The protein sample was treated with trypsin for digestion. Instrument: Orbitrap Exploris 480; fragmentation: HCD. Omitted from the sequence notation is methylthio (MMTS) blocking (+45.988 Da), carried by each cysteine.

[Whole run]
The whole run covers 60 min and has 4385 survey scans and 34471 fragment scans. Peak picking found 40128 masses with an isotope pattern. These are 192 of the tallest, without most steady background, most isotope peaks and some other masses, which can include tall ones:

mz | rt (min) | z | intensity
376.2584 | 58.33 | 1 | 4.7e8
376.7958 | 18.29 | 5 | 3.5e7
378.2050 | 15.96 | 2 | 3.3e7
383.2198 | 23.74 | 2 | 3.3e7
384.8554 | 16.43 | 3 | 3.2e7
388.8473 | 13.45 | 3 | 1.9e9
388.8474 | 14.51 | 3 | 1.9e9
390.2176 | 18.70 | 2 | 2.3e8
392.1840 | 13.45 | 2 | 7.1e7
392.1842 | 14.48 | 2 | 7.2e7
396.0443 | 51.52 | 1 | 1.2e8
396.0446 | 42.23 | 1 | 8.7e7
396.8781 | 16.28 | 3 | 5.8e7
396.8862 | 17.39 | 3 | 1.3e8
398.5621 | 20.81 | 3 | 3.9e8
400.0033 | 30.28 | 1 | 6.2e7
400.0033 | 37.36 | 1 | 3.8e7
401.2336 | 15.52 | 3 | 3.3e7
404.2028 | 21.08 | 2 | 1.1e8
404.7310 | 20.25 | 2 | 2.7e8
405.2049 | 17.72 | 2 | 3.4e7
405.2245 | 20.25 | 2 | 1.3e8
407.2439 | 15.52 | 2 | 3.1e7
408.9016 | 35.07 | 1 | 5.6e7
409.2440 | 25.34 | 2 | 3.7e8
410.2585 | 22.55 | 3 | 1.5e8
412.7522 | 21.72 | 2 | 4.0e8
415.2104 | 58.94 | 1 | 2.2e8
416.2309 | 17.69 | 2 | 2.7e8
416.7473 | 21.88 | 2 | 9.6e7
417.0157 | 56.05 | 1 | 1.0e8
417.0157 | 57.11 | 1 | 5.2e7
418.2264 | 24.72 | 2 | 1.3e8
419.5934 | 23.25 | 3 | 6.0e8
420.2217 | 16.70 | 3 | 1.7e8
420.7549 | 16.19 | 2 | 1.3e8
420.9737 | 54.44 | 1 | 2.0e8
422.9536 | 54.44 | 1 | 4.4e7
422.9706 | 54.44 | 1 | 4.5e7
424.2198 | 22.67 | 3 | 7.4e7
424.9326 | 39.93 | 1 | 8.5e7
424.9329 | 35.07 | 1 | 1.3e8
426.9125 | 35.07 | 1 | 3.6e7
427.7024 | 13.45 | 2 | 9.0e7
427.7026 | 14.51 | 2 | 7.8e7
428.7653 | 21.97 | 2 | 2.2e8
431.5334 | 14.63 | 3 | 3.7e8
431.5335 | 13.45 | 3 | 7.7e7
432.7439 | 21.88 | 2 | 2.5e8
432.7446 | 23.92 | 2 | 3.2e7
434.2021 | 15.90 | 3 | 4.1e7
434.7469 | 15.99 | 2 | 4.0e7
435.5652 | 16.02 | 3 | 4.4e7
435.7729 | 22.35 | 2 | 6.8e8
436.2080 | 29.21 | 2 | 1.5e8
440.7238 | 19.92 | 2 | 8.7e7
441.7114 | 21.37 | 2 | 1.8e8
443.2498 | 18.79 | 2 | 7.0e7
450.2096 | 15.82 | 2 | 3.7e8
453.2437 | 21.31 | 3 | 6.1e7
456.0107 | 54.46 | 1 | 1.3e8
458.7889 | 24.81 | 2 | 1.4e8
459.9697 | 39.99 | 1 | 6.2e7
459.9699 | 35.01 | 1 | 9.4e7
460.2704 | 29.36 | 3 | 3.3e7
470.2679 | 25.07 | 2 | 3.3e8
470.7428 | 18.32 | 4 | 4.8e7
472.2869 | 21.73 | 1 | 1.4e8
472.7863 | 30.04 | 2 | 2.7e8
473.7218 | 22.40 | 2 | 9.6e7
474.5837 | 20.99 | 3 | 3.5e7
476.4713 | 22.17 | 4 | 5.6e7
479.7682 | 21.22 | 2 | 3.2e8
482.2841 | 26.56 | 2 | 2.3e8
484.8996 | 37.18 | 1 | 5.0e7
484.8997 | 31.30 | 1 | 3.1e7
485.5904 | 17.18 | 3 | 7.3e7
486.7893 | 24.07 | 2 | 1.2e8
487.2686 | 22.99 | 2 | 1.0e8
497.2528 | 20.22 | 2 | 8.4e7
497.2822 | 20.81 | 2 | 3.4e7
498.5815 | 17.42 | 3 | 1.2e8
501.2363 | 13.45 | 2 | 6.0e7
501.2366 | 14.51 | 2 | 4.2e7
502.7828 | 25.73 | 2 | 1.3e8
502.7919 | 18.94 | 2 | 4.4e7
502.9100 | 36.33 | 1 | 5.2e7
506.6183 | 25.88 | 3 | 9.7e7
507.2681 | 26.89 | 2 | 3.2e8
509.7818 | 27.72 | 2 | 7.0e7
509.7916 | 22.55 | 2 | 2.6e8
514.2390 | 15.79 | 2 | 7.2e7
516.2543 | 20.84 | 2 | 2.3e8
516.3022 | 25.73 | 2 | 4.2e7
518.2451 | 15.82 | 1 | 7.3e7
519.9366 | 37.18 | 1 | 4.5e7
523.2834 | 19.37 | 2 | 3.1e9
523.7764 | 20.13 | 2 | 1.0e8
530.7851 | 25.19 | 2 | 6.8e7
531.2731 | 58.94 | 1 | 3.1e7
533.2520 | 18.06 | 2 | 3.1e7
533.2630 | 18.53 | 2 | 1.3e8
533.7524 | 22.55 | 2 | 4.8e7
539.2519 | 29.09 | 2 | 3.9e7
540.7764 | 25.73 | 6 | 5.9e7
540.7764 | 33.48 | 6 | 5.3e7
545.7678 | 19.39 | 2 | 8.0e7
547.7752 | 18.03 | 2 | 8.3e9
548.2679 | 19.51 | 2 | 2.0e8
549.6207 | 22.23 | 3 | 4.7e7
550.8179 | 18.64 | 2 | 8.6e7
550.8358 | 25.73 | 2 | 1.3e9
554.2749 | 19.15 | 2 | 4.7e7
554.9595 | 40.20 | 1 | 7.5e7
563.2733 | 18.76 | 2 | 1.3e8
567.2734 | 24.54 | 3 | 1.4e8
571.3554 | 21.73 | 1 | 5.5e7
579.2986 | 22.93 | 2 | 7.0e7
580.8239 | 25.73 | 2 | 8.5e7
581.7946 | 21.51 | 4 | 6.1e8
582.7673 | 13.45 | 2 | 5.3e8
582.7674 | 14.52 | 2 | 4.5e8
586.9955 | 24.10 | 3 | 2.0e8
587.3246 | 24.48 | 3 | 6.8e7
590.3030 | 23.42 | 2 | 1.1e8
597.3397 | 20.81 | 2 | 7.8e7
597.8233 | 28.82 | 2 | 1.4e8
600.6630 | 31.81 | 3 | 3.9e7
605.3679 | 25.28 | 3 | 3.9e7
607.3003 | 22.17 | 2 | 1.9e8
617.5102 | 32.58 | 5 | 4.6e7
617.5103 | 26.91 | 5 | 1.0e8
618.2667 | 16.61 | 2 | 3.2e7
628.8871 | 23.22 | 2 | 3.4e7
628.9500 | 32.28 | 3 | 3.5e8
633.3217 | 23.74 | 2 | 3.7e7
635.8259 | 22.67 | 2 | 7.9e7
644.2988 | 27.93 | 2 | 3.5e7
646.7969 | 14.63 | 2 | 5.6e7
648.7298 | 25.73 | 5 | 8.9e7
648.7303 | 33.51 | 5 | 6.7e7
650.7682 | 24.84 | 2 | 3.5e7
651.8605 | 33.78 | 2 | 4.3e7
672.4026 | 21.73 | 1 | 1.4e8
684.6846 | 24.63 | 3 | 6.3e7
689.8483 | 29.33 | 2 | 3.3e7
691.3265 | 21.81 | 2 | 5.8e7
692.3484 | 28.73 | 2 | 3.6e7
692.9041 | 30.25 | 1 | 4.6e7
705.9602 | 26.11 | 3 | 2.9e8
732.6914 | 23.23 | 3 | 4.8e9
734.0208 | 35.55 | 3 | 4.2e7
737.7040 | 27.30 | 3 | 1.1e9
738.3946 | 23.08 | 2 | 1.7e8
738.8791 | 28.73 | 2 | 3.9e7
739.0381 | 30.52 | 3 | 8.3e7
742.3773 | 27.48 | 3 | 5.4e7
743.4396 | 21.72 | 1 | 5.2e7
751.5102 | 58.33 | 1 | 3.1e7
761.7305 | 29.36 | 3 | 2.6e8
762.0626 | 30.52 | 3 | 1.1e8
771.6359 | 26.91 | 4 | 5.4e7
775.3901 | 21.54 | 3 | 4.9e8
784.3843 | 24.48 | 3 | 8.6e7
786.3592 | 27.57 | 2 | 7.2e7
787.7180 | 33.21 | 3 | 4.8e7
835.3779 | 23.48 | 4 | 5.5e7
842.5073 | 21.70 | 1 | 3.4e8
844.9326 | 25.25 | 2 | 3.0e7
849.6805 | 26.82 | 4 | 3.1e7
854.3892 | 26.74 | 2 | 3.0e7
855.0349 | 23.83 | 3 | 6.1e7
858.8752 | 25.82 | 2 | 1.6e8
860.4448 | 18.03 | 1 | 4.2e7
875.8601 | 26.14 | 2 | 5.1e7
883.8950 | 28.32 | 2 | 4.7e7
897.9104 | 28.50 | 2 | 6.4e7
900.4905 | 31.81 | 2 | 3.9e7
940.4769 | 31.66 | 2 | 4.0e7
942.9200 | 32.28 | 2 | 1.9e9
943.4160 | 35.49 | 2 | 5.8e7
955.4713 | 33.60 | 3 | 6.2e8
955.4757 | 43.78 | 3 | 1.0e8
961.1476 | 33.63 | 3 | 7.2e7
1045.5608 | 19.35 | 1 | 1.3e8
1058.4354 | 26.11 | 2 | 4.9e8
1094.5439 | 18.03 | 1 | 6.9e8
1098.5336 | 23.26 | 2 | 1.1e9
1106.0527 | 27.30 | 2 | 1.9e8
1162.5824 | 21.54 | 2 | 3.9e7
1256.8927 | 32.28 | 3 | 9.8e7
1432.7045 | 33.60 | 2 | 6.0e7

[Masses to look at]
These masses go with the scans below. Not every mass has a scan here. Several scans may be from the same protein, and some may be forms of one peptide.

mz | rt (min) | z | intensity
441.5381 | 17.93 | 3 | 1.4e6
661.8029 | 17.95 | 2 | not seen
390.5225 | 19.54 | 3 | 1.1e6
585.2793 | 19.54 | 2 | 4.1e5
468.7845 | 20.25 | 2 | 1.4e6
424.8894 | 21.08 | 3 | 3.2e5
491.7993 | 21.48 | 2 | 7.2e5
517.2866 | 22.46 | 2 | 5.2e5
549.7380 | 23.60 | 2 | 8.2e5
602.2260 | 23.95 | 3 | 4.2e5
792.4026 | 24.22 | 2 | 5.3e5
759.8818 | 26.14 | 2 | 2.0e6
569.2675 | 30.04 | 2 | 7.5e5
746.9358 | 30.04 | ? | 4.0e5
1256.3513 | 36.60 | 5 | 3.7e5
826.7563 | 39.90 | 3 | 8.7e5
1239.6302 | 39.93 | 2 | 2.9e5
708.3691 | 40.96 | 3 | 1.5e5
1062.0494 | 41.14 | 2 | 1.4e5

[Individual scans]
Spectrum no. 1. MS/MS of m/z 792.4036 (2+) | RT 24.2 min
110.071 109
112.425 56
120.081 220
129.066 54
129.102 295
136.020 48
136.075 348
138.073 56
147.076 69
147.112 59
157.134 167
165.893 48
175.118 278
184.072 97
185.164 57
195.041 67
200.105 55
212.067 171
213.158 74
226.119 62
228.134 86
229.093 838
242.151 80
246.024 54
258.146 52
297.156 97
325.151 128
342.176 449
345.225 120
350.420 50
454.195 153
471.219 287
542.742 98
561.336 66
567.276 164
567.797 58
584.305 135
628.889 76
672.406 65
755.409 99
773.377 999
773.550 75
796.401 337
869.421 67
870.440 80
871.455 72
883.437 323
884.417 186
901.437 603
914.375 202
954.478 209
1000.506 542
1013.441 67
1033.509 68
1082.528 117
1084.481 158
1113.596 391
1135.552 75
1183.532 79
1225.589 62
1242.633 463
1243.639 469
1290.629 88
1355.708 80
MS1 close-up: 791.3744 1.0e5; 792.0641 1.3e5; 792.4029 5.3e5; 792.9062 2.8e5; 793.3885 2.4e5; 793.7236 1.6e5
Peptide: NNIELVQPESDAVR
Confidence in the match: confident
Could also be: none found
Fragment assignments: 175.118 (y1) | 185.164 (LV-CO internal) | 212.067 (b2-NH3) | 213.158 (LV internal) | 226.119 (QP internal) | 228.134 (NI internal) | 229.093 (b2) | 325.151 (b3-NH3) | 342.176 (b3) | 345.225 (y3) | 454.195 (b4-NH3) | 471.219 (b4) | 567.276 (b5-NH3) | 584.305 (b5) | 773.377 (y7) | 884.417 (y8-NH3) | 901.437 (y8) | 1000.506 (y9) | 1113.596 (y10) | 1242.633 (y11) | 1243.639 (y11 iso1) | 1355.708 (y12)

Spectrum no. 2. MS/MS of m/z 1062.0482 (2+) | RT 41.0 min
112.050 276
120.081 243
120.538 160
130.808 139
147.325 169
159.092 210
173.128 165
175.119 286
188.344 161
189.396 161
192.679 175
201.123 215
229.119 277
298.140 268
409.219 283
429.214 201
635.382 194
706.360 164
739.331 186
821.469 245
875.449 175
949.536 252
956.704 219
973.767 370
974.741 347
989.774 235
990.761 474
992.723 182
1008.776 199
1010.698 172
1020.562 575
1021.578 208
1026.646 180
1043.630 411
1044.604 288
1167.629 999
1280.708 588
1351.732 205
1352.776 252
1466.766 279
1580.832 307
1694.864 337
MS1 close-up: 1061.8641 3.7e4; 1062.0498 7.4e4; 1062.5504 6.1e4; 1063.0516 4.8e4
Peptide: DLSLNNDAIFAQWLLYAR
Confidence in the match: confident
Could also be: none found
Fragment assignments: 120.081 (F immonium) | 159.092 (W immonium) | 175.119 (y1) | 201.123 (a2) | 229.119 (b2) | 298.140 (b3-H2O) | 409.219 (y3) | 635.382 (y5) | 821.469 (y6) | 949.536 (y7) | 1020.562 (y8) | 1167.629 (y9) | 1280.708 (y10) | 1351.732 (y11) | 1466.766 (y12) | 1580.832 (y13) | 1694.864 (y14)

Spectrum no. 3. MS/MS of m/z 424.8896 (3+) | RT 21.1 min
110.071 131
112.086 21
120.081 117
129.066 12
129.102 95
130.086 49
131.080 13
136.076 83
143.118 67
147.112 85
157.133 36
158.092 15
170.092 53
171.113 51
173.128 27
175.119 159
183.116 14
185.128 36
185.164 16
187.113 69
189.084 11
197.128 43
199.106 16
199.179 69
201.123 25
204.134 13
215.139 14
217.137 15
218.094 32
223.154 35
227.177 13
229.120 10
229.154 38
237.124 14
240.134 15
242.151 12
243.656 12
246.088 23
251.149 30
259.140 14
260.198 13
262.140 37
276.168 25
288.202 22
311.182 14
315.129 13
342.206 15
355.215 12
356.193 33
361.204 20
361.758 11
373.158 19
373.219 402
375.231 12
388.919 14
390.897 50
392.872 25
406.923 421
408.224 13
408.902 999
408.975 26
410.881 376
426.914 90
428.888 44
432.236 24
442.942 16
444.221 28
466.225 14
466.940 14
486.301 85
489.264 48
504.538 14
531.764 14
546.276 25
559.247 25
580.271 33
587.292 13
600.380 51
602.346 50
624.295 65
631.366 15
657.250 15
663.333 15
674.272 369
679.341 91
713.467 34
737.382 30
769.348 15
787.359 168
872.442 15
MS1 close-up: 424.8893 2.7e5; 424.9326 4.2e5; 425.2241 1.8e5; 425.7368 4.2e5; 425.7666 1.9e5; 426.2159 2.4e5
Peptide: RSAEDDLLPTR
Confidence in the match: confident
Could also be: none found
Fragment assignments: 112.086 (R-NH3 immonium) | 158.092 (b3 2+) | 175.119 (y1) | 187.113 (y3 2+) | 243.656 (y4 2+) | 259.140 (y2-NH3) | 276.168 (y2) | 356.193 (y3-NH3) | 373.219 (y3) | 444.221 (b4) | 486.301 (y4) | 559.247 (b5) | 657.250 (b6-NH3) | 674.272 (b6) | 769.348 (b7-H2O) | 787.359 (b7)

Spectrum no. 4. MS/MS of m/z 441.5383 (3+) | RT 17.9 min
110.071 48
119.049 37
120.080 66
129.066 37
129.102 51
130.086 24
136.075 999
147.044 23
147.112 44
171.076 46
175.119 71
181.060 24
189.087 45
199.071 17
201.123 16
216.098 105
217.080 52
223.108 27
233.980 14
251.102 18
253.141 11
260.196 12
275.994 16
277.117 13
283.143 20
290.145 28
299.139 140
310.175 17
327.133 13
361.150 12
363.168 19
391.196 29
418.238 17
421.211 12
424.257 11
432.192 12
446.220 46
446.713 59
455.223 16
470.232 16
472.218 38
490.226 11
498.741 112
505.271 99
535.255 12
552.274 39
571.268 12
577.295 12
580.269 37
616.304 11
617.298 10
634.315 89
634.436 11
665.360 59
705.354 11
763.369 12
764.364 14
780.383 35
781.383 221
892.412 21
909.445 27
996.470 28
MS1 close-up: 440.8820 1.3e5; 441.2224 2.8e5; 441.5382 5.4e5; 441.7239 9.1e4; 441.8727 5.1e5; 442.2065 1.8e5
Peptide: YYSQFESKDR
Confidence in the match: confident
Could also be: none found
Fragment assignments: 120.080 (F immonium) | 136.075 (Y immonium) | 175.119 (y1) | 189.087 (ES-CO internal) | 199.071 (ES-H2O internal) | 216.098 (SQ internal) | 217.080 (ES internal) | 223.108 (YS-CO internal) | 251.102 (YS internal) | 253.141 (y4 2+) | 277.117 (FE internal) | 290.145 (y2) | 299.139 (a2) | 327.133 (b2) | 363.168 (SQF internal) | 391.196 (y6 2+) | 418.238 (y3) | 446.220 (y7-H2O 2+) | 446.713 (y7-NH3 2+) | 455.223 (y7 2+) | 490.226 (y8-NH3 2+) | 498.741 (y8 2+) | 505.271 (y4) | 571.268 (y9-H2O 2+) | 580.269 (y9 2+) | 616.304 (y5-H2O) | 634.315 (y5) | 763.369 (y6-H2O) | 764.364 (y6-NH3) | 781.383 (y6) | 892.412 (y7-NH3) | 909.445 (y7) | 996.470 (y8)

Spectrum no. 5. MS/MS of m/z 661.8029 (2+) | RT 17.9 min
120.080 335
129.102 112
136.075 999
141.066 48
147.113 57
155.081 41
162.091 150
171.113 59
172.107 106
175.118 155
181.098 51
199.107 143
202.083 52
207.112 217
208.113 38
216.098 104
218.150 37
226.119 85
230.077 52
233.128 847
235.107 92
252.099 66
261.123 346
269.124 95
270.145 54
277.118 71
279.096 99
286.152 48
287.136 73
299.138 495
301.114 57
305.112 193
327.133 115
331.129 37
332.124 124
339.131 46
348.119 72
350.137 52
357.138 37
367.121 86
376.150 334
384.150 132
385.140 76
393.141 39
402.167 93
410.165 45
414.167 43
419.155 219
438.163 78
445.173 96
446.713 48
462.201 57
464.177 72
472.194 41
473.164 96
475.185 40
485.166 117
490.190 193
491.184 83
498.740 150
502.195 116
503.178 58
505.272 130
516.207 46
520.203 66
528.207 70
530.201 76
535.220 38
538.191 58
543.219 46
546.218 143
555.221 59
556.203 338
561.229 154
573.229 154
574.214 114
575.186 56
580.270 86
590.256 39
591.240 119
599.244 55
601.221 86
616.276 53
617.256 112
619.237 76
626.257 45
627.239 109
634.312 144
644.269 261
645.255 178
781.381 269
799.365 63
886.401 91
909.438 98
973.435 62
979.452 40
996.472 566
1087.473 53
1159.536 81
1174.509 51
Same neutral mass as scan 4, at another charge and at about the same time. The peaks in common include scan 4's y1, y4, y5, y6, y7, y8, y8 2+ and y9 2+.
Peptide: YYSQFESKDR
Confidence in the match: confident
Could also be: none found
Fragment assignments: 120.080 (F immonium) | 136.075 (Y immonium) | 175.118 (y1) | 299.138 (a2) | 327.133 (b2) | 414.167 (b3) | 446.713 (y7-NH3 2+) | 498.740 (y8 2+) | 505.272 (y4) | 580.270 (y9 2+) | 634.312 (y5) | 781.381 (y6) | 909.438 (y7) | 979.452 (y8-NH3) | 996.472 (y8) | 1159.536 (y9)

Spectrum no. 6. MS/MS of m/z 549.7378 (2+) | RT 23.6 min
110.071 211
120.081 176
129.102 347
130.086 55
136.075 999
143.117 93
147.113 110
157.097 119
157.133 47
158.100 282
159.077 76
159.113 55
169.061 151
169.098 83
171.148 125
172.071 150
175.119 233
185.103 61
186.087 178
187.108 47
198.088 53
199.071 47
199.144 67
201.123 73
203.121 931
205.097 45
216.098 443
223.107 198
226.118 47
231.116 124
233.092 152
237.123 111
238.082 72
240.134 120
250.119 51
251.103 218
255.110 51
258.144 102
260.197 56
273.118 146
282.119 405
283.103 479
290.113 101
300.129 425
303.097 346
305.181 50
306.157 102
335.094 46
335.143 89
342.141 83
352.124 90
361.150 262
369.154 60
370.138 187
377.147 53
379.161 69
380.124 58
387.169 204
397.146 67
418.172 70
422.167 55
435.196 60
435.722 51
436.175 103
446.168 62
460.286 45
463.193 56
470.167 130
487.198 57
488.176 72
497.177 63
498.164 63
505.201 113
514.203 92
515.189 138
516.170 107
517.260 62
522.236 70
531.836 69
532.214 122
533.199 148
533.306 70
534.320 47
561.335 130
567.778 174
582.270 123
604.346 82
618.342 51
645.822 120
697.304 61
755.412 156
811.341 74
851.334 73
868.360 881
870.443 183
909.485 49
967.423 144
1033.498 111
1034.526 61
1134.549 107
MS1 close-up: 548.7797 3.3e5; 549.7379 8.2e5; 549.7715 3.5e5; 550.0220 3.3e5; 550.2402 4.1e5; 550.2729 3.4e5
Peptide: MVGNDFEMR
Confidence in the match: confident
Could also be: none found
Fragment assignments: 120.081 (F immonium) | 175.119 (y1) | 203.121 (a2) | 231.116 (b2) | 306.157 (y2) | 377.147 (NDF internal) | 418.172 (y3-NH3) | 435.196 (y3) | 582.270 (y4) | 697.304 (y5) | 811.341 (y6) | 851.334 (y7-NH3) | 868.360 (y7) | 967.423 (y8)

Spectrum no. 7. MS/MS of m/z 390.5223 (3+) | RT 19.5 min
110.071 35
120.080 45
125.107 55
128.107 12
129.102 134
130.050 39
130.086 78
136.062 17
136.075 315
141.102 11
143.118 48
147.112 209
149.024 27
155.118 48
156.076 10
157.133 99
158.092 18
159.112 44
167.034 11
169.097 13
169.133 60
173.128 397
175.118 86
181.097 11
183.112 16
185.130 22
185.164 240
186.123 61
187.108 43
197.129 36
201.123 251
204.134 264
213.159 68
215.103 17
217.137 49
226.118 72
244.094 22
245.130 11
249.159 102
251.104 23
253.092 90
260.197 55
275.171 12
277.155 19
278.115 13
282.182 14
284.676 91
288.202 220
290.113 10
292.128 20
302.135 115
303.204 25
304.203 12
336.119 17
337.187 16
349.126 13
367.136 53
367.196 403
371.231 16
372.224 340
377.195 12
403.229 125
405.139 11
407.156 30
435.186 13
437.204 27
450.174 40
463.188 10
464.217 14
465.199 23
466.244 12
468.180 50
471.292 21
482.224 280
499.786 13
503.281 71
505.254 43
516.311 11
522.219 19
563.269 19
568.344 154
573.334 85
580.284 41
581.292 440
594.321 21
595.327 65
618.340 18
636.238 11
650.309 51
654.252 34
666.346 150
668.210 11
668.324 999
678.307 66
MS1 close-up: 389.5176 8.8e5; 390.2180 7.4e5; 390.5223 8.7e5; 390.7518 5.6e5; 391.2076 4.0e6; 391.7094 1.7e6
Peptide: DHNTEGLDIR
Confidence in the match: probable
Could also be: none found
Fragment assignments: 110.071 (H immonium) | 158.092 (y1-NH3) | 175.118 (y1) | 253.092 (b2) | 288.202 (y2) | 290.113 (b5-H2O 2+) | 349.126 (b3-H2O) | 367.136 (b3) | 403.229 (y3) | 450.174 (b4-H2O) | 468.180 (b4) | 516.311 (y4) | 573.334 (y5) | 636.238 (b6-H2O) | 654.252 (b6)

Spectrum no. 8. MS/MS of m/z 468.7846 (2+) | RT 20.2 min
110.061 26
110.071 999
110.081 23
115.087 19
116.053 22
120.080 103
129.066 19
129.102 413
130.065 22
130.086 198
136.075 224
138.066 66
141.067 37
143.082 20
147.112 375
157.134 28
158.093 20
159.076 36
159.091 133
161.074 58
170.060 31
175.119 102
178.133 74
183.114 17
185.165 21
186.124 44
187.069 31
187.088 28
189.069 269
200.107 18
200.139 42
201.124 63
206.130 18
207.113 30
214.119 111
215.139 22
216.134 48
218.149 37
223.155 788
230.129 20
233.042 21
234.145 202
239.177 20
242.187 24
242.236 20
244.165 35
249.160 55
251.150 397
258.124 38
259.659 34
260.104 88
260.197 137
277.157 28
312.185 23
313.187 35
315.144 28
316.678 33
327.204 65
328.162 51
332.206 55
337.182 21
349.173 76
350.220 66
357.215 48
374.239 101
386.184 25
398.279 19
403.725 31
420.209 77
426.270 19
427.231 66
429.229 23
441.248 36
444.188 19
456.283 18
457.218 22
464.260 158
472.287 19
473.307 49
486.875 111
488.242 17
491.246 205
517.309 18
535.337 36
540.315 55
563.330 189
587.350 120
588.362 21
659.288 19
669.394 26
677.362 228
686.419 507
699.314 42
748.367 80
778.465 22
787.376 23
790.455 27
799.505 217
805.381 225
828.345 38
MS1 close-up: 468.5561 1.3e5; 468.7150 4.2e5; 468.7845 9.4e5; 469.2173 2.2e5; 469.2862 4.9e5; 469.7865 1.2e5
Peptide: HIVNVNLK
Confidence in the match: confident
Could also be: none found
Fragment assignments: 110.071 (H immonium) | 129.102 (y1-H2O) | 130.086 (y1-NH3) | 147.112 (y1) | 186.124 (VN-CO internal) | 214.119 (VN internal) | 223.155 (a2) | 242.187 (y2-H2O) | 251.150 (b2) | 260.197 (y2) | 313.187 (VNV internal) | 327.204 (IVN internal) | 328.162 (NVN internal) | 332.206 (b3-H2O) | 350.220 (b3) | 357.215 (y3-NH3) | 374.239 (y3) | 426.270 (IVNV internal) | 427.231 (VNVN internal) | 441.248 (NVNL internal) | 456.283 (y4-NH3) | 464.260 (b4) | 473.307 (y4) | 535.337 (a5) | 563.330 (b5) | 587.350 (y5) | 669.394 (y6-NH3) | 686.419 (y6) | 790.455 (b7) | 799.505 (y7)
Another precursor seems to contribute: MGAWAADSK/2 at m/z 468.72, with 189.069 (b2) | 234.145 (y2) | 260.104 (b3) | 349.173 (y3) | 420.209 (y4) | 491.246 (y5) | 805.381 (y8)

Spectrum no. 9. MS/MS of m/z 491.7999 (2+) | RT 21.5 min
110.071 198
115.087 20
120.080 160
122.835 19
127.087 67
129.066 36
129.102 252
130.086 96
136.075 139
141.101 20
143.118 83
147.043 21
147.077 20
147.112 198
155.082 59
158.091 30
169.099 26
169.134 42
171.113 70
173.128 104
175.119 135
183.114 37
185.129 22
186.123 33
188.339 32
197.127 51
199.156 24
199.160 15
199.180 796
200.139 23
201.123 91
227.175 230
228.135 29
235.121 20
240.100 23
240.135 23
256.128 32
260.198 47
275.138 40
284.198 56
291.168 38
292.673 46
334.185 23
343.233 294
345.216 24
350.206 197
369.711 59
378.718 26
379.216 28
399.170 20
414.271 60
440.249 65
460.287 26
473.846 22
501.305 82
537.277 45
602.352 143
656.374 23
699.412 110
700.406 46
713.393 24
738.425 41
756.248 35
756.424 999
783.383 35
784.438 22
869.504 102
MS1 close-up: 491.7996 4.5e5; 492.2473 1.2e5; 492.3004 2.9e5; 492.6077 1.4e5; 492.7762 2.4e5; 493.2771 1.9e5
Peptide: LLGPTSAPVK
Confidence in the match: confident
Could also be: none found
Fragment assignments: 127.087 (GP-CO internal) | 129.102 (y1-H2O) | 130.086 (y1-NH3) | 143.118 (LG-CO internal) | 147.112 (y1) | 155.082 (GP internal) | 169.134 (PV-CO internal) | 171.113 (LG internal) | 197.127 (PV internal) | 199.180 (a2) | 227.175 (b2) | 256.128 (GPT internal) | 284.198 (b3) | 292.673 (y6-H2O 2+) | 343.233 (y3) | 350.206 (y7 2+) | 369.711 (y8-H2O 2+) | 378.718 (y8 2+) | 414.271 (y4) | 501.305 (y5) | 602.352 (y6) | 699.412 (y7) | 738.425 (y8-H2O) | 756.424 (y8) | 869.504 (y9)

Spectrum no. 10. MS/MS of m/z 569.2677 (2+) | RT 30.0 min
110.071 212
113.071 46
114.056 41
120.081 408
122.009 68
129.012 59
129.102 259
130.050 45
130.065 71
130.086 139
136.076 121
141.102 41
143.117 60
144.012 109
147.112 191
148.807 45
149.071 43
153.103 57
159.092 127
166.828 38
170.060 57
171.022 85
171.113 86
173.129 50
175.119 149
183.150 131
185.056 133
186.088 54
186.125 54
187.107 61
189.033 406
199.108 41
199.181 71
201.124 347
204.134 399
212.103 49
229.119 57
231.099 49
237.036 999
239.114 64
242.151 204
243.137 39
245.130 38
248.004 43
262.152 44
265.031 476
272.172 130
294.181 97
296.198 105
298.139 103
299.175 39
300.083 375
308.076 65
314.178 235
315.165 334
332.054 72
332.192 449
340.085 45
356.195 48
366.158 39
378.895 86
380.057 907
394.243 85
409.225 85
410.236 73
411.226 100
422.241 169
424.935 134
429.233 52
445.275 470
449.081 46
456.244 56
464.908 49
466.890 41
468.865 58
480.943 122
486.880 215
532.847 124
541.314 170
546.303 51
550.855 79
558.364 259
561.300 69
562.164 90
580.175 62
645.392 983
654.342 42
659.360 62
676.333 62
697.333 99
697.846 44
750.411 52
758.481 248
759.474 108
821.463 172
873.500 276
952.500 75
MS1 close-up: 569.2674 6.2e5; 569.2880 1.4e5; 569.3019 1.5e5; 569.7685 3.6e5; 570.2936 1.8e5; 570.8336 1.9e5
Peptide: DCDLSIIQGK
Confidence in the match: confident
Could also be: none found
Fragment assignments: 129.102 (y1-H2O) | 130.086 (y1-NH3) | 147.112 (y1) | 173.129 (LS-CO internal) | 186.088 (QG internal) | 186.125 (y2-H2O) | 187.107 (y2-NH3) | 201.124 (LS internal) | 204.134 (y2) | 229.119 (DL internal) | 237.036 (a2) | 242.151 (IQ internal) | 265.031 (b2) | 315.165 (y3-NH3) | 332.192 (y3) | 380.057 (b3) | 429.233 (DLSI internal) | 445.275 (y4) | 558.364 (y5) | 562.164 (b5-H2O) | 580.175 (b5) | 645.392 (y6) | 758.481 (y7) | 873.500 (y8)

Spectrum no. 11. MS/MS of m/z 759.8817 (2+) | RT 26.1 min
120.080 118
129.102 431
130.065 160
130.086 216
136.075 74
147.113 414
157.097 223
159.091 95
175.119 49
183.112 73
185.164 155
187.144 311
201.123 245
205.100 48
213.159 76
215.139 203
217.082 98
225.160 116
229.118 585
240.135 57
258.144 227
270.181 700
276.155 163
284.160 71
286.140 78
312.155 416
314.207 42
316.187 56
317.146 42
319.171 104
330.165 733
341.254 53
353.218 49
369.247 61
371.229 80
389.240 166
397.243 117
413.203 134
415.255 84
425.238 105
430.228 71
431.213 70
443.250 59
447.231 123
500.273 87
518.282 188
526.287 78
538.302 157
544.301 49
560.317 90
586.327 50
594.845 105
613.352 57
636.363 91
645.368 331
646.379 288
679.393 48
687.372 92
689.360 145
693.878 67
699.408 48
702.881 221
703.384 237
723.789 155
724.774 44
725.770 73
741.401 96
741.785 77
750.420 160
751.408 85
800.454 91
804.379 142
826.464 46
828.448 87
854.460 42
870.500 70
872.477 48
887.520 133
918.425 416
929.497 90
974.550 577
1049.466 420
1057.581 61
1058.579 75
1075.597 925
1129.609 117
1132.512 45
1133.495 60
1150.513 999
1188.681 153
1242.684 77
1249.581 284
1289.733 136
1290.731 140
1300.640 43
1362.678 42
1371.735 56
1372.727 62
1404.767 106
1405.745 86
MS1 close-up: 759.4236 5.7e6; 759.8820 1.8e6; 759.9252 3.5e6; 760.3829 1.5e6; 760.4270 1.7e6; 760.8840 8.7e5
Peptide: GVLVTMNDEIQSGR
Confidence in the match: confident
Could also be: none found
Fragment assignments: 129.102 (a2) | 157.097 (b2) | 175.119 (y1) | 270.181 (b3) | 314.207 (LVT internal) | 319.171 (y3) | 341.254 (a4) | 369.247 (b4) | 447.231 (y4) | 560.317 (y5) | 689.360 (y6) | 804.379 (y7) | 918.425 (y8) | 1049.466 (y9) | 1132.512 (y10-H2O) | 1133.495 (y10-NH3) | 1150.513 (y10) | 1249.581 (y11) | 1362.678 (y12)
Another precursor seems to contribute: IDTLTSQLKELEK/2 at m/z 759.42, with 147.113 (y1) | 229.118 (b2) | 276.155 (y2) | 330.165 (b3) | 389.240 (y3) | 443.250 (b4) | 518.282 (y4) | 646.379 (y5) | 887.520 (y7) | 974.550 (y8) | 1075.597 (y9) | 1129.609 (b10) | 1188.681 (y10) | 1242.684 (b11) | 1289.733 (y11) | 1371.735 (b12)

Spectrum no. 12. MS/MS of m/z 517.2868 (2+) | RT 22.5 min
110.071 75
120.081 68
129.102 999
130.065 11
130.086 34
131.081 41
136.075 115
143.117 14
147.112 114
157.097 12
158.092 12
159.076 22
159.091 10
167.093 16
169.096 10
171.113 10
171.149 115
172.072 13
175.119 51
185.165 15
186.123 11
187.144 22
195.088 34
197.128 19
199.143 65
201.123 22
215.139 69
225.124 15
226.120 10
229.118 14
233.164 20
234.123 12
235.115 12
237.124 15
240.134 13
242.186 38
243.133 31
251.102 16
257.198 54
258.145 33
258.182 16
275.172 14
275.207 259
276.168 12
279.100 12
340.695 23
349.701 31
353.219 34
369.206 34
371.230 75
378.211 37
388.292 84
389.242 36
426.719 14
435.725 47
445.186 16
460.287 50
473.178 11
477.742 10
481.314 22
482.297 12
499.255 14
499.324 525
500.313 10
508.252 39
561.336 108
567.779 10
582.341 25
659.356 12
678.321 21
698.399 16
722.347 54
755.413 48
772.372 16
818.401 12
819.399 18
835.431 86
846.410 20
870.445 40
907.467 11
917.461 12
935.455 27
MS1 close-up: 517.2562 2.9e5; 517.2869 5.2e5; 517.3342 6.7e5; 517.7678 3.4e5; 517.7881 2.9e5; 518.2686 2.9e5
Peptide: VVLGENFQK
Confidence in the match: probable
Could also be: none found
Fragment assignments: 120.081 (F immonium) | 129.102 (y1-H2O) | 130.086 (y1-NH3) | 147.112 (y1) | 171.149 (a2) | 199.143 (b2) | 258.145 (y2-NH3) | 275.172 (y2) | 722.347 (y6) | 818.401 (y7-NH3) | 835.431 (y7) | 870.445 (b8-NH3) | 917.461 (y8-NH3)

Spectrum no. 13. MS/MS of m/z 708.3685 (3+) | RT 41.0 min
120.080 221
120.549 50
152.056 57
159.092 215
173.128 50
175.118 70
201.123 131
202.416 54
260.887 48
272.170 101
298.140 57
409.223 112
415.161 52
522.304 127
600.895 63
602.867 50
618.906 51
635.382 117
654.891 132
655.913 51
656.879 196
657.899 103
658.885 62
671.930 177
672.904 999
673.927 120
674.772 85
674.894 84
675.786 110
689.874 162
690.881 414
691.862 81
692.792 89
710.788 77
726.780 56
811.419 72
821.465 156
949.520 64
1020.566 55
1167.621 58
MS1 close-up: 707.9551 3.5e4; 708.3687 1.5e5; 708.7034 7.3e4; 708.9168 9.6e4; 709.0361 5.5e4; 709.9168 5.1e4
Same neutral mass as scan 2, at another charge and at about the same time. The peaks in common include that scan's y1, y3, y5, y6, y7, y8 and y9.
Peptide: DLSLNNDAIFAQWLLYAR
Confidence in the match: probable
Could also be: none found
Fragment assignments: 120.080 (F immonium) | 159.092 (W immonium) | 175.118 (y1) | 201.123 (a2) | 298.140 (b3-H2O) | 409.223 (y3) | 522.304 (y4) | 635.382 (y5) | 821.465 (y6) | 949.520 (y7) | 1020.566 (y8) | 1167.621 (y9)

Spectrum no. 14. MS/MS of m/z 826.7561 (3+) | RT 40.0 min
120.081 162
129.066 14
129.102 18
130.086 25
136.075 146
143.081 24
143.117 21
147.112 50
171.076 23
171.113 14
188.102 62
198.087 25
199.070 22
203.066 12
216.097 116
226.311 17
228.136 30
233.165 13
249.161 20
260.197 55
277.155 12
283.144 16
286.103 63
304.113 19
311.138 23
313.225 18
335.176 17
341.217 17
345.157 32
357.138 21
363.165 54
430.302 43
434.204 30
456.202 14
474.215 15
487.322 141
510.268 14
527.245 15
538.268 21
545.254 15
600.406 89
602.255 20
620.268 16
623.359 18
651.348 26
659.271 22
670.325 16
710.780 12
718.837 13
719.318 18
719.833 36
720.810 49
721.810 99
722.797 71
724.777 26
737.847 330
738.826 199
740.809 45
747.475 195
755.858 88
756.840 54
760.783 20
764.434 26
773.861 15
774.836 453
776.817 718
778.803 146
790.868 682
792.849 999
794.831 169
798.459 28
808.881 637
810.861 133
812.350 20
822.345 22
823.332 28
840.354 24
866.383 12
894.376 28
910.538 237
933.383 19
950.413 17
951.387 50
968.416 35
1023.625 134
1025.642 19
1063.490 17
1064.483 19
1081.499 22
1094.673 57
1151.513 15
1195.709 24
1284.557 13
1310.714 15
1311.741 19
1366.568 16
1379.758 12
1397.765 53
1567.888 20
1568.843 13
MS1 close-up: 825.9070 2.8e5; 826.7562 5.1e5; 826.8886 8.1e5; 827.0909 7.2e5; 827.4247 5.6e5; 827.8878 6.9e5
Peptide: NTFAGEGYAGLSDTALYFIGGIIK
Confidence in the match: confident
Could also be: none found
Fragment assignments: 120.081 (F immonium) | 129.102 (y1-H2O) | 130.086 (y1-NH3) | 136.075 (Y immonium) | 147.112 (y1) | 188.102 (a2) | 198.087 (b2-H2O) | 199.070 (b2-NH3) | 216.097 (b2) | 228.136 (IGG internal) | 260.197 (y2) | 286.103 (SDT-H2O internal) | 304.113 (SDT internal) | 335.176 (a3) | 341.217 (IGGI internal) | 345.157 (b3-H2O) | 363.165 (b3) | 430.302 (y4) | 434.204 (b4) | 487.322 (y5) | 600.406 (y6) | 602.255 (b6-H2O) | 620.268 (b6) | 659.271 (b7-H2O) | 747.475 (y7) | 822.345 (b8-H2O) | 823.332 (b8-NH3) | 840.354 (b8) | 910.538 (y8) | 951.387 (b10-NH3) | 968.416 (b10) | 1023.625 (y9) | 1063.490 (b11-H2O) | 1081.499 (b11) | 1094.673 (y10) | 1151.513 (b12-NH3) | 1195.709 (y11) | 1379.758 (y13-H2O) | 1397.765 (y13) | 1567.888 (y15)

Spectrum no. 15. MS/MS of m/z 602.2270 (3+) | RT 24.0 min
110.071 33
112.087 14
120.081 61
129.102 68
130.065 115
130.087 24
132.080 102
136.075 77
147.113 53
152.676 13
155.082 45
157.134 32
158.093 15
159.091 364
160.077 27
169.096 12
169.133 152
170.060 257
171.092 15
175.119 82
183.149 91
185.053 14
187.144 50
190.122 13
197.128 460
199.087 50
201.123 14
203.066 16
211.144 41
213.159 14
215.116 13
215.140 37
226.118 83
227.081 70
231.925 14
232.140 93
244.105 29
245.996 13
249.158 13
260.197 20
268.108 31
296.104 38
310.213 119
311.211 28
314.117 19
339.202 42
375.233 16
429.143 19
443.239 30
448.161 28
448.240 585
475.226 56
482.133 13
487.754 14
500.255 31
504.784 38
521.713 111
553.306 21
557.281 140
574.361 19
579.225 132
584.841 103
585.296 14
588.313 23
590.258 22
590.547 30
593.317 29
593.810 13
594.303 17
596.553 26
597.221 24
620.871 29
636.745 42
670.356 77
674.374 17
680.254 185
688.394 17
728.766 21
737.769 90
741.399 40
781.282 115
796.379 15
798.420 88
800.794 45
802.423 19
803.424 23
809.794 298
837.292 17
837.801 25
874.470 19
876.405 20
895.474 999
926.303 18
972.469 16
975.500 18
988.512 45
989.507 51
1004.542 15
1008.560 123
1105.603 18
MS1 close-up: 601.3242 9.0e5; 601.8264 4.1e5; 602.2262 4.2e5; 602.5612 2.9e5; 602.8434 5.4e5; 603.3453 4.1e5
Peptide: WGSDSDDCFRDNEGR
Confidence in the match: confident
Could also be: none found
Fragment assignments: 112.087 (R-NH3 immonium) | 120.081 (F immonium) | 158.093 (y1-NH3) | 159.091 (W immonium) | 175.119 (y1) | 215.116 (y2-NH3) | 232.140 (y2) | 244.105 (b2) | 475.226 (y4) | 521.713 (y8 2+) | 579.225 (y9 2+) | 590.258 (y5) | 596.553 (precursor-NH3 3+) | 636.745 (y10 2+) | 680.254 (y11 2+) | 728.766 (y12-H2O 2+) | 737.769 (y12 2+) | 781.282 (y13 2+) | 800.794 (y14-H2O 2+) | 809.794 (y14 2+) | 876.405 (y7-NH3)

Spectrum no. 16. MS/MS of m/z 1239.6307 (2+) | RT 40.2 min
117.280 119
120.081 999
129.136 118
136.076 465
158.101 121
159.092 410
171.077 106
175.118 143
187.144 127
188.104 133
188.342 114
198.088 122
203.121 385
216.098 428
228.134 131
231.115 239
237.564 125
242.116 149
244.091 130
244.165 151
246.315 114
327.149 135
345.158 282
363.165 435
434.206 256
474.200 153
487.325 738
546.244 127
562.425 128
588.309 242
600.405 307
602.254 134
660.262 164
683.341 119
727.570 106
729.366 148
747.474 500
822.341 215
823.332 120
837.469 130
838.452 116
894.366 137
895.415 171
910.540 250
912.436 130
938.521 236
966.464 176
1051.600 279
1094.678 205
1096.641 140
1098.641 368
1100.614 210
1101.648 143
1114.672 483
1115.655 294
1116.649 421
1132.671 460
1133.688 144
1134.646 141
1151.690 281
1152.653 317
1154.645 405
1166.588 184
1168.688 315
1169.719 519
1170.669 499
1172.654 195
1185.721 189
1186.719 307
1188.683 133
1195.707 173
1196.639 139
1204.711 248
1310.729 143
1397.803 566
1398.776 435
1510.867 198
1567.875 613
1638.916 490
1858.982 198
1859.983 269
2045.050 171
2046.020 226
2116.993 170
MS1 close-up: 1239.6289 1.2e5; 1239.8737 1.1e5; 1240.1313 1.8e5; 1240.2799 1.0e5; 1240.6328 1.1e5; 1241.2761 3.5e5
Same neutral mass as scan 14, at another charge and at about the same time. Shared peaks include that scan's b4, y5, y6, y7, y8, y10, y11 and y15.
Peptide: NTFAGEGYAGLSDTALYFIGGIIK
Confidence in the match: confident
Could also be: none found
Fragment assignments: 120.081 (F immonium) | 136.076 (Y immonium) | 188.104 (a2) | 198.088 (b2-H2O) | 216.098 (b2) | 228.134 (IGG internal) | 244.091 (GEG internal) | 345.158 (b3-H2O) | 363.165 (b3) | 434.206 (b4) | 474.200 (b5-NH3) | 487.325 (y5) | 600.405 (y6) | 602.254 (b6-H2O) | 660.262 (b7-NH3) | 747.474 (y7) | 822.341 (b8-H2O) | 823.332 (b8-NH3) | 894.366 (b9-NH3) | 910.540 (y8) | 1094.678 (y10) | 1195.707 (y11) | 1310.729 (y12) | 1510.867 (y14) | 1567.875 (y15) | 1638.916 (y16) | 1858.982 (y18) | 1859.983 (y18 iso1) | 2045.050 (y20)

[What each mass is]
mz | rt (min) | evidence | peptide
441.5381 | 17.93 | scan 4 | YYSQFESKDR
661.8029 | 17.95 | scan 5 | YYSQFESKDR
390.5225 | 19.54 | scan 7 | DHNTEGLDIR
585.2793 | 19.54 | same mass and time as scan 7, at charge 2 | DHNTEGLDIR
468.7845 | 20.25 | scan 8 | HIVNVNLK
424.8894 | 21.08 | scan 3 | RSAEDDLLPTR
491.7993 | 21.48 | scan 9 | LLGPTSAPVK
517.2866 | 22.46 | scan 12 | VVLGENFQK
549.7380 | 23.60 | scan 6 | MVGNDFEMR
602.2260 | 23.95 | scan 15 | WGSDSDDCFRDNEGR
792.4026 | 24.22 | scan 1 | NNIELVQPESDAVR
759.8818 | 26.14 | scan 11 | GVLVTMNDEIQSGR
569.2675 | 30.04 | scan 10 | DCDLSIIQGK
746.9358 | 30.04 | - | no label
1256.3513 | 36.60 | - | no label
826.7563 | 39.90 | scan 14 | NTFAGEGYAGLSDTALYFIGGIIK
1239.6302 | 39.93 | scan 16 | NTFAGEGYAGLSDTALYFIGGIIK
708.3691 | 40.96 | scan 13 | DLSLNNDAIFAQWLLYAR
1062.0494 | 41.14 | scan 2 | DLSLNNDAIFAQWLLYAR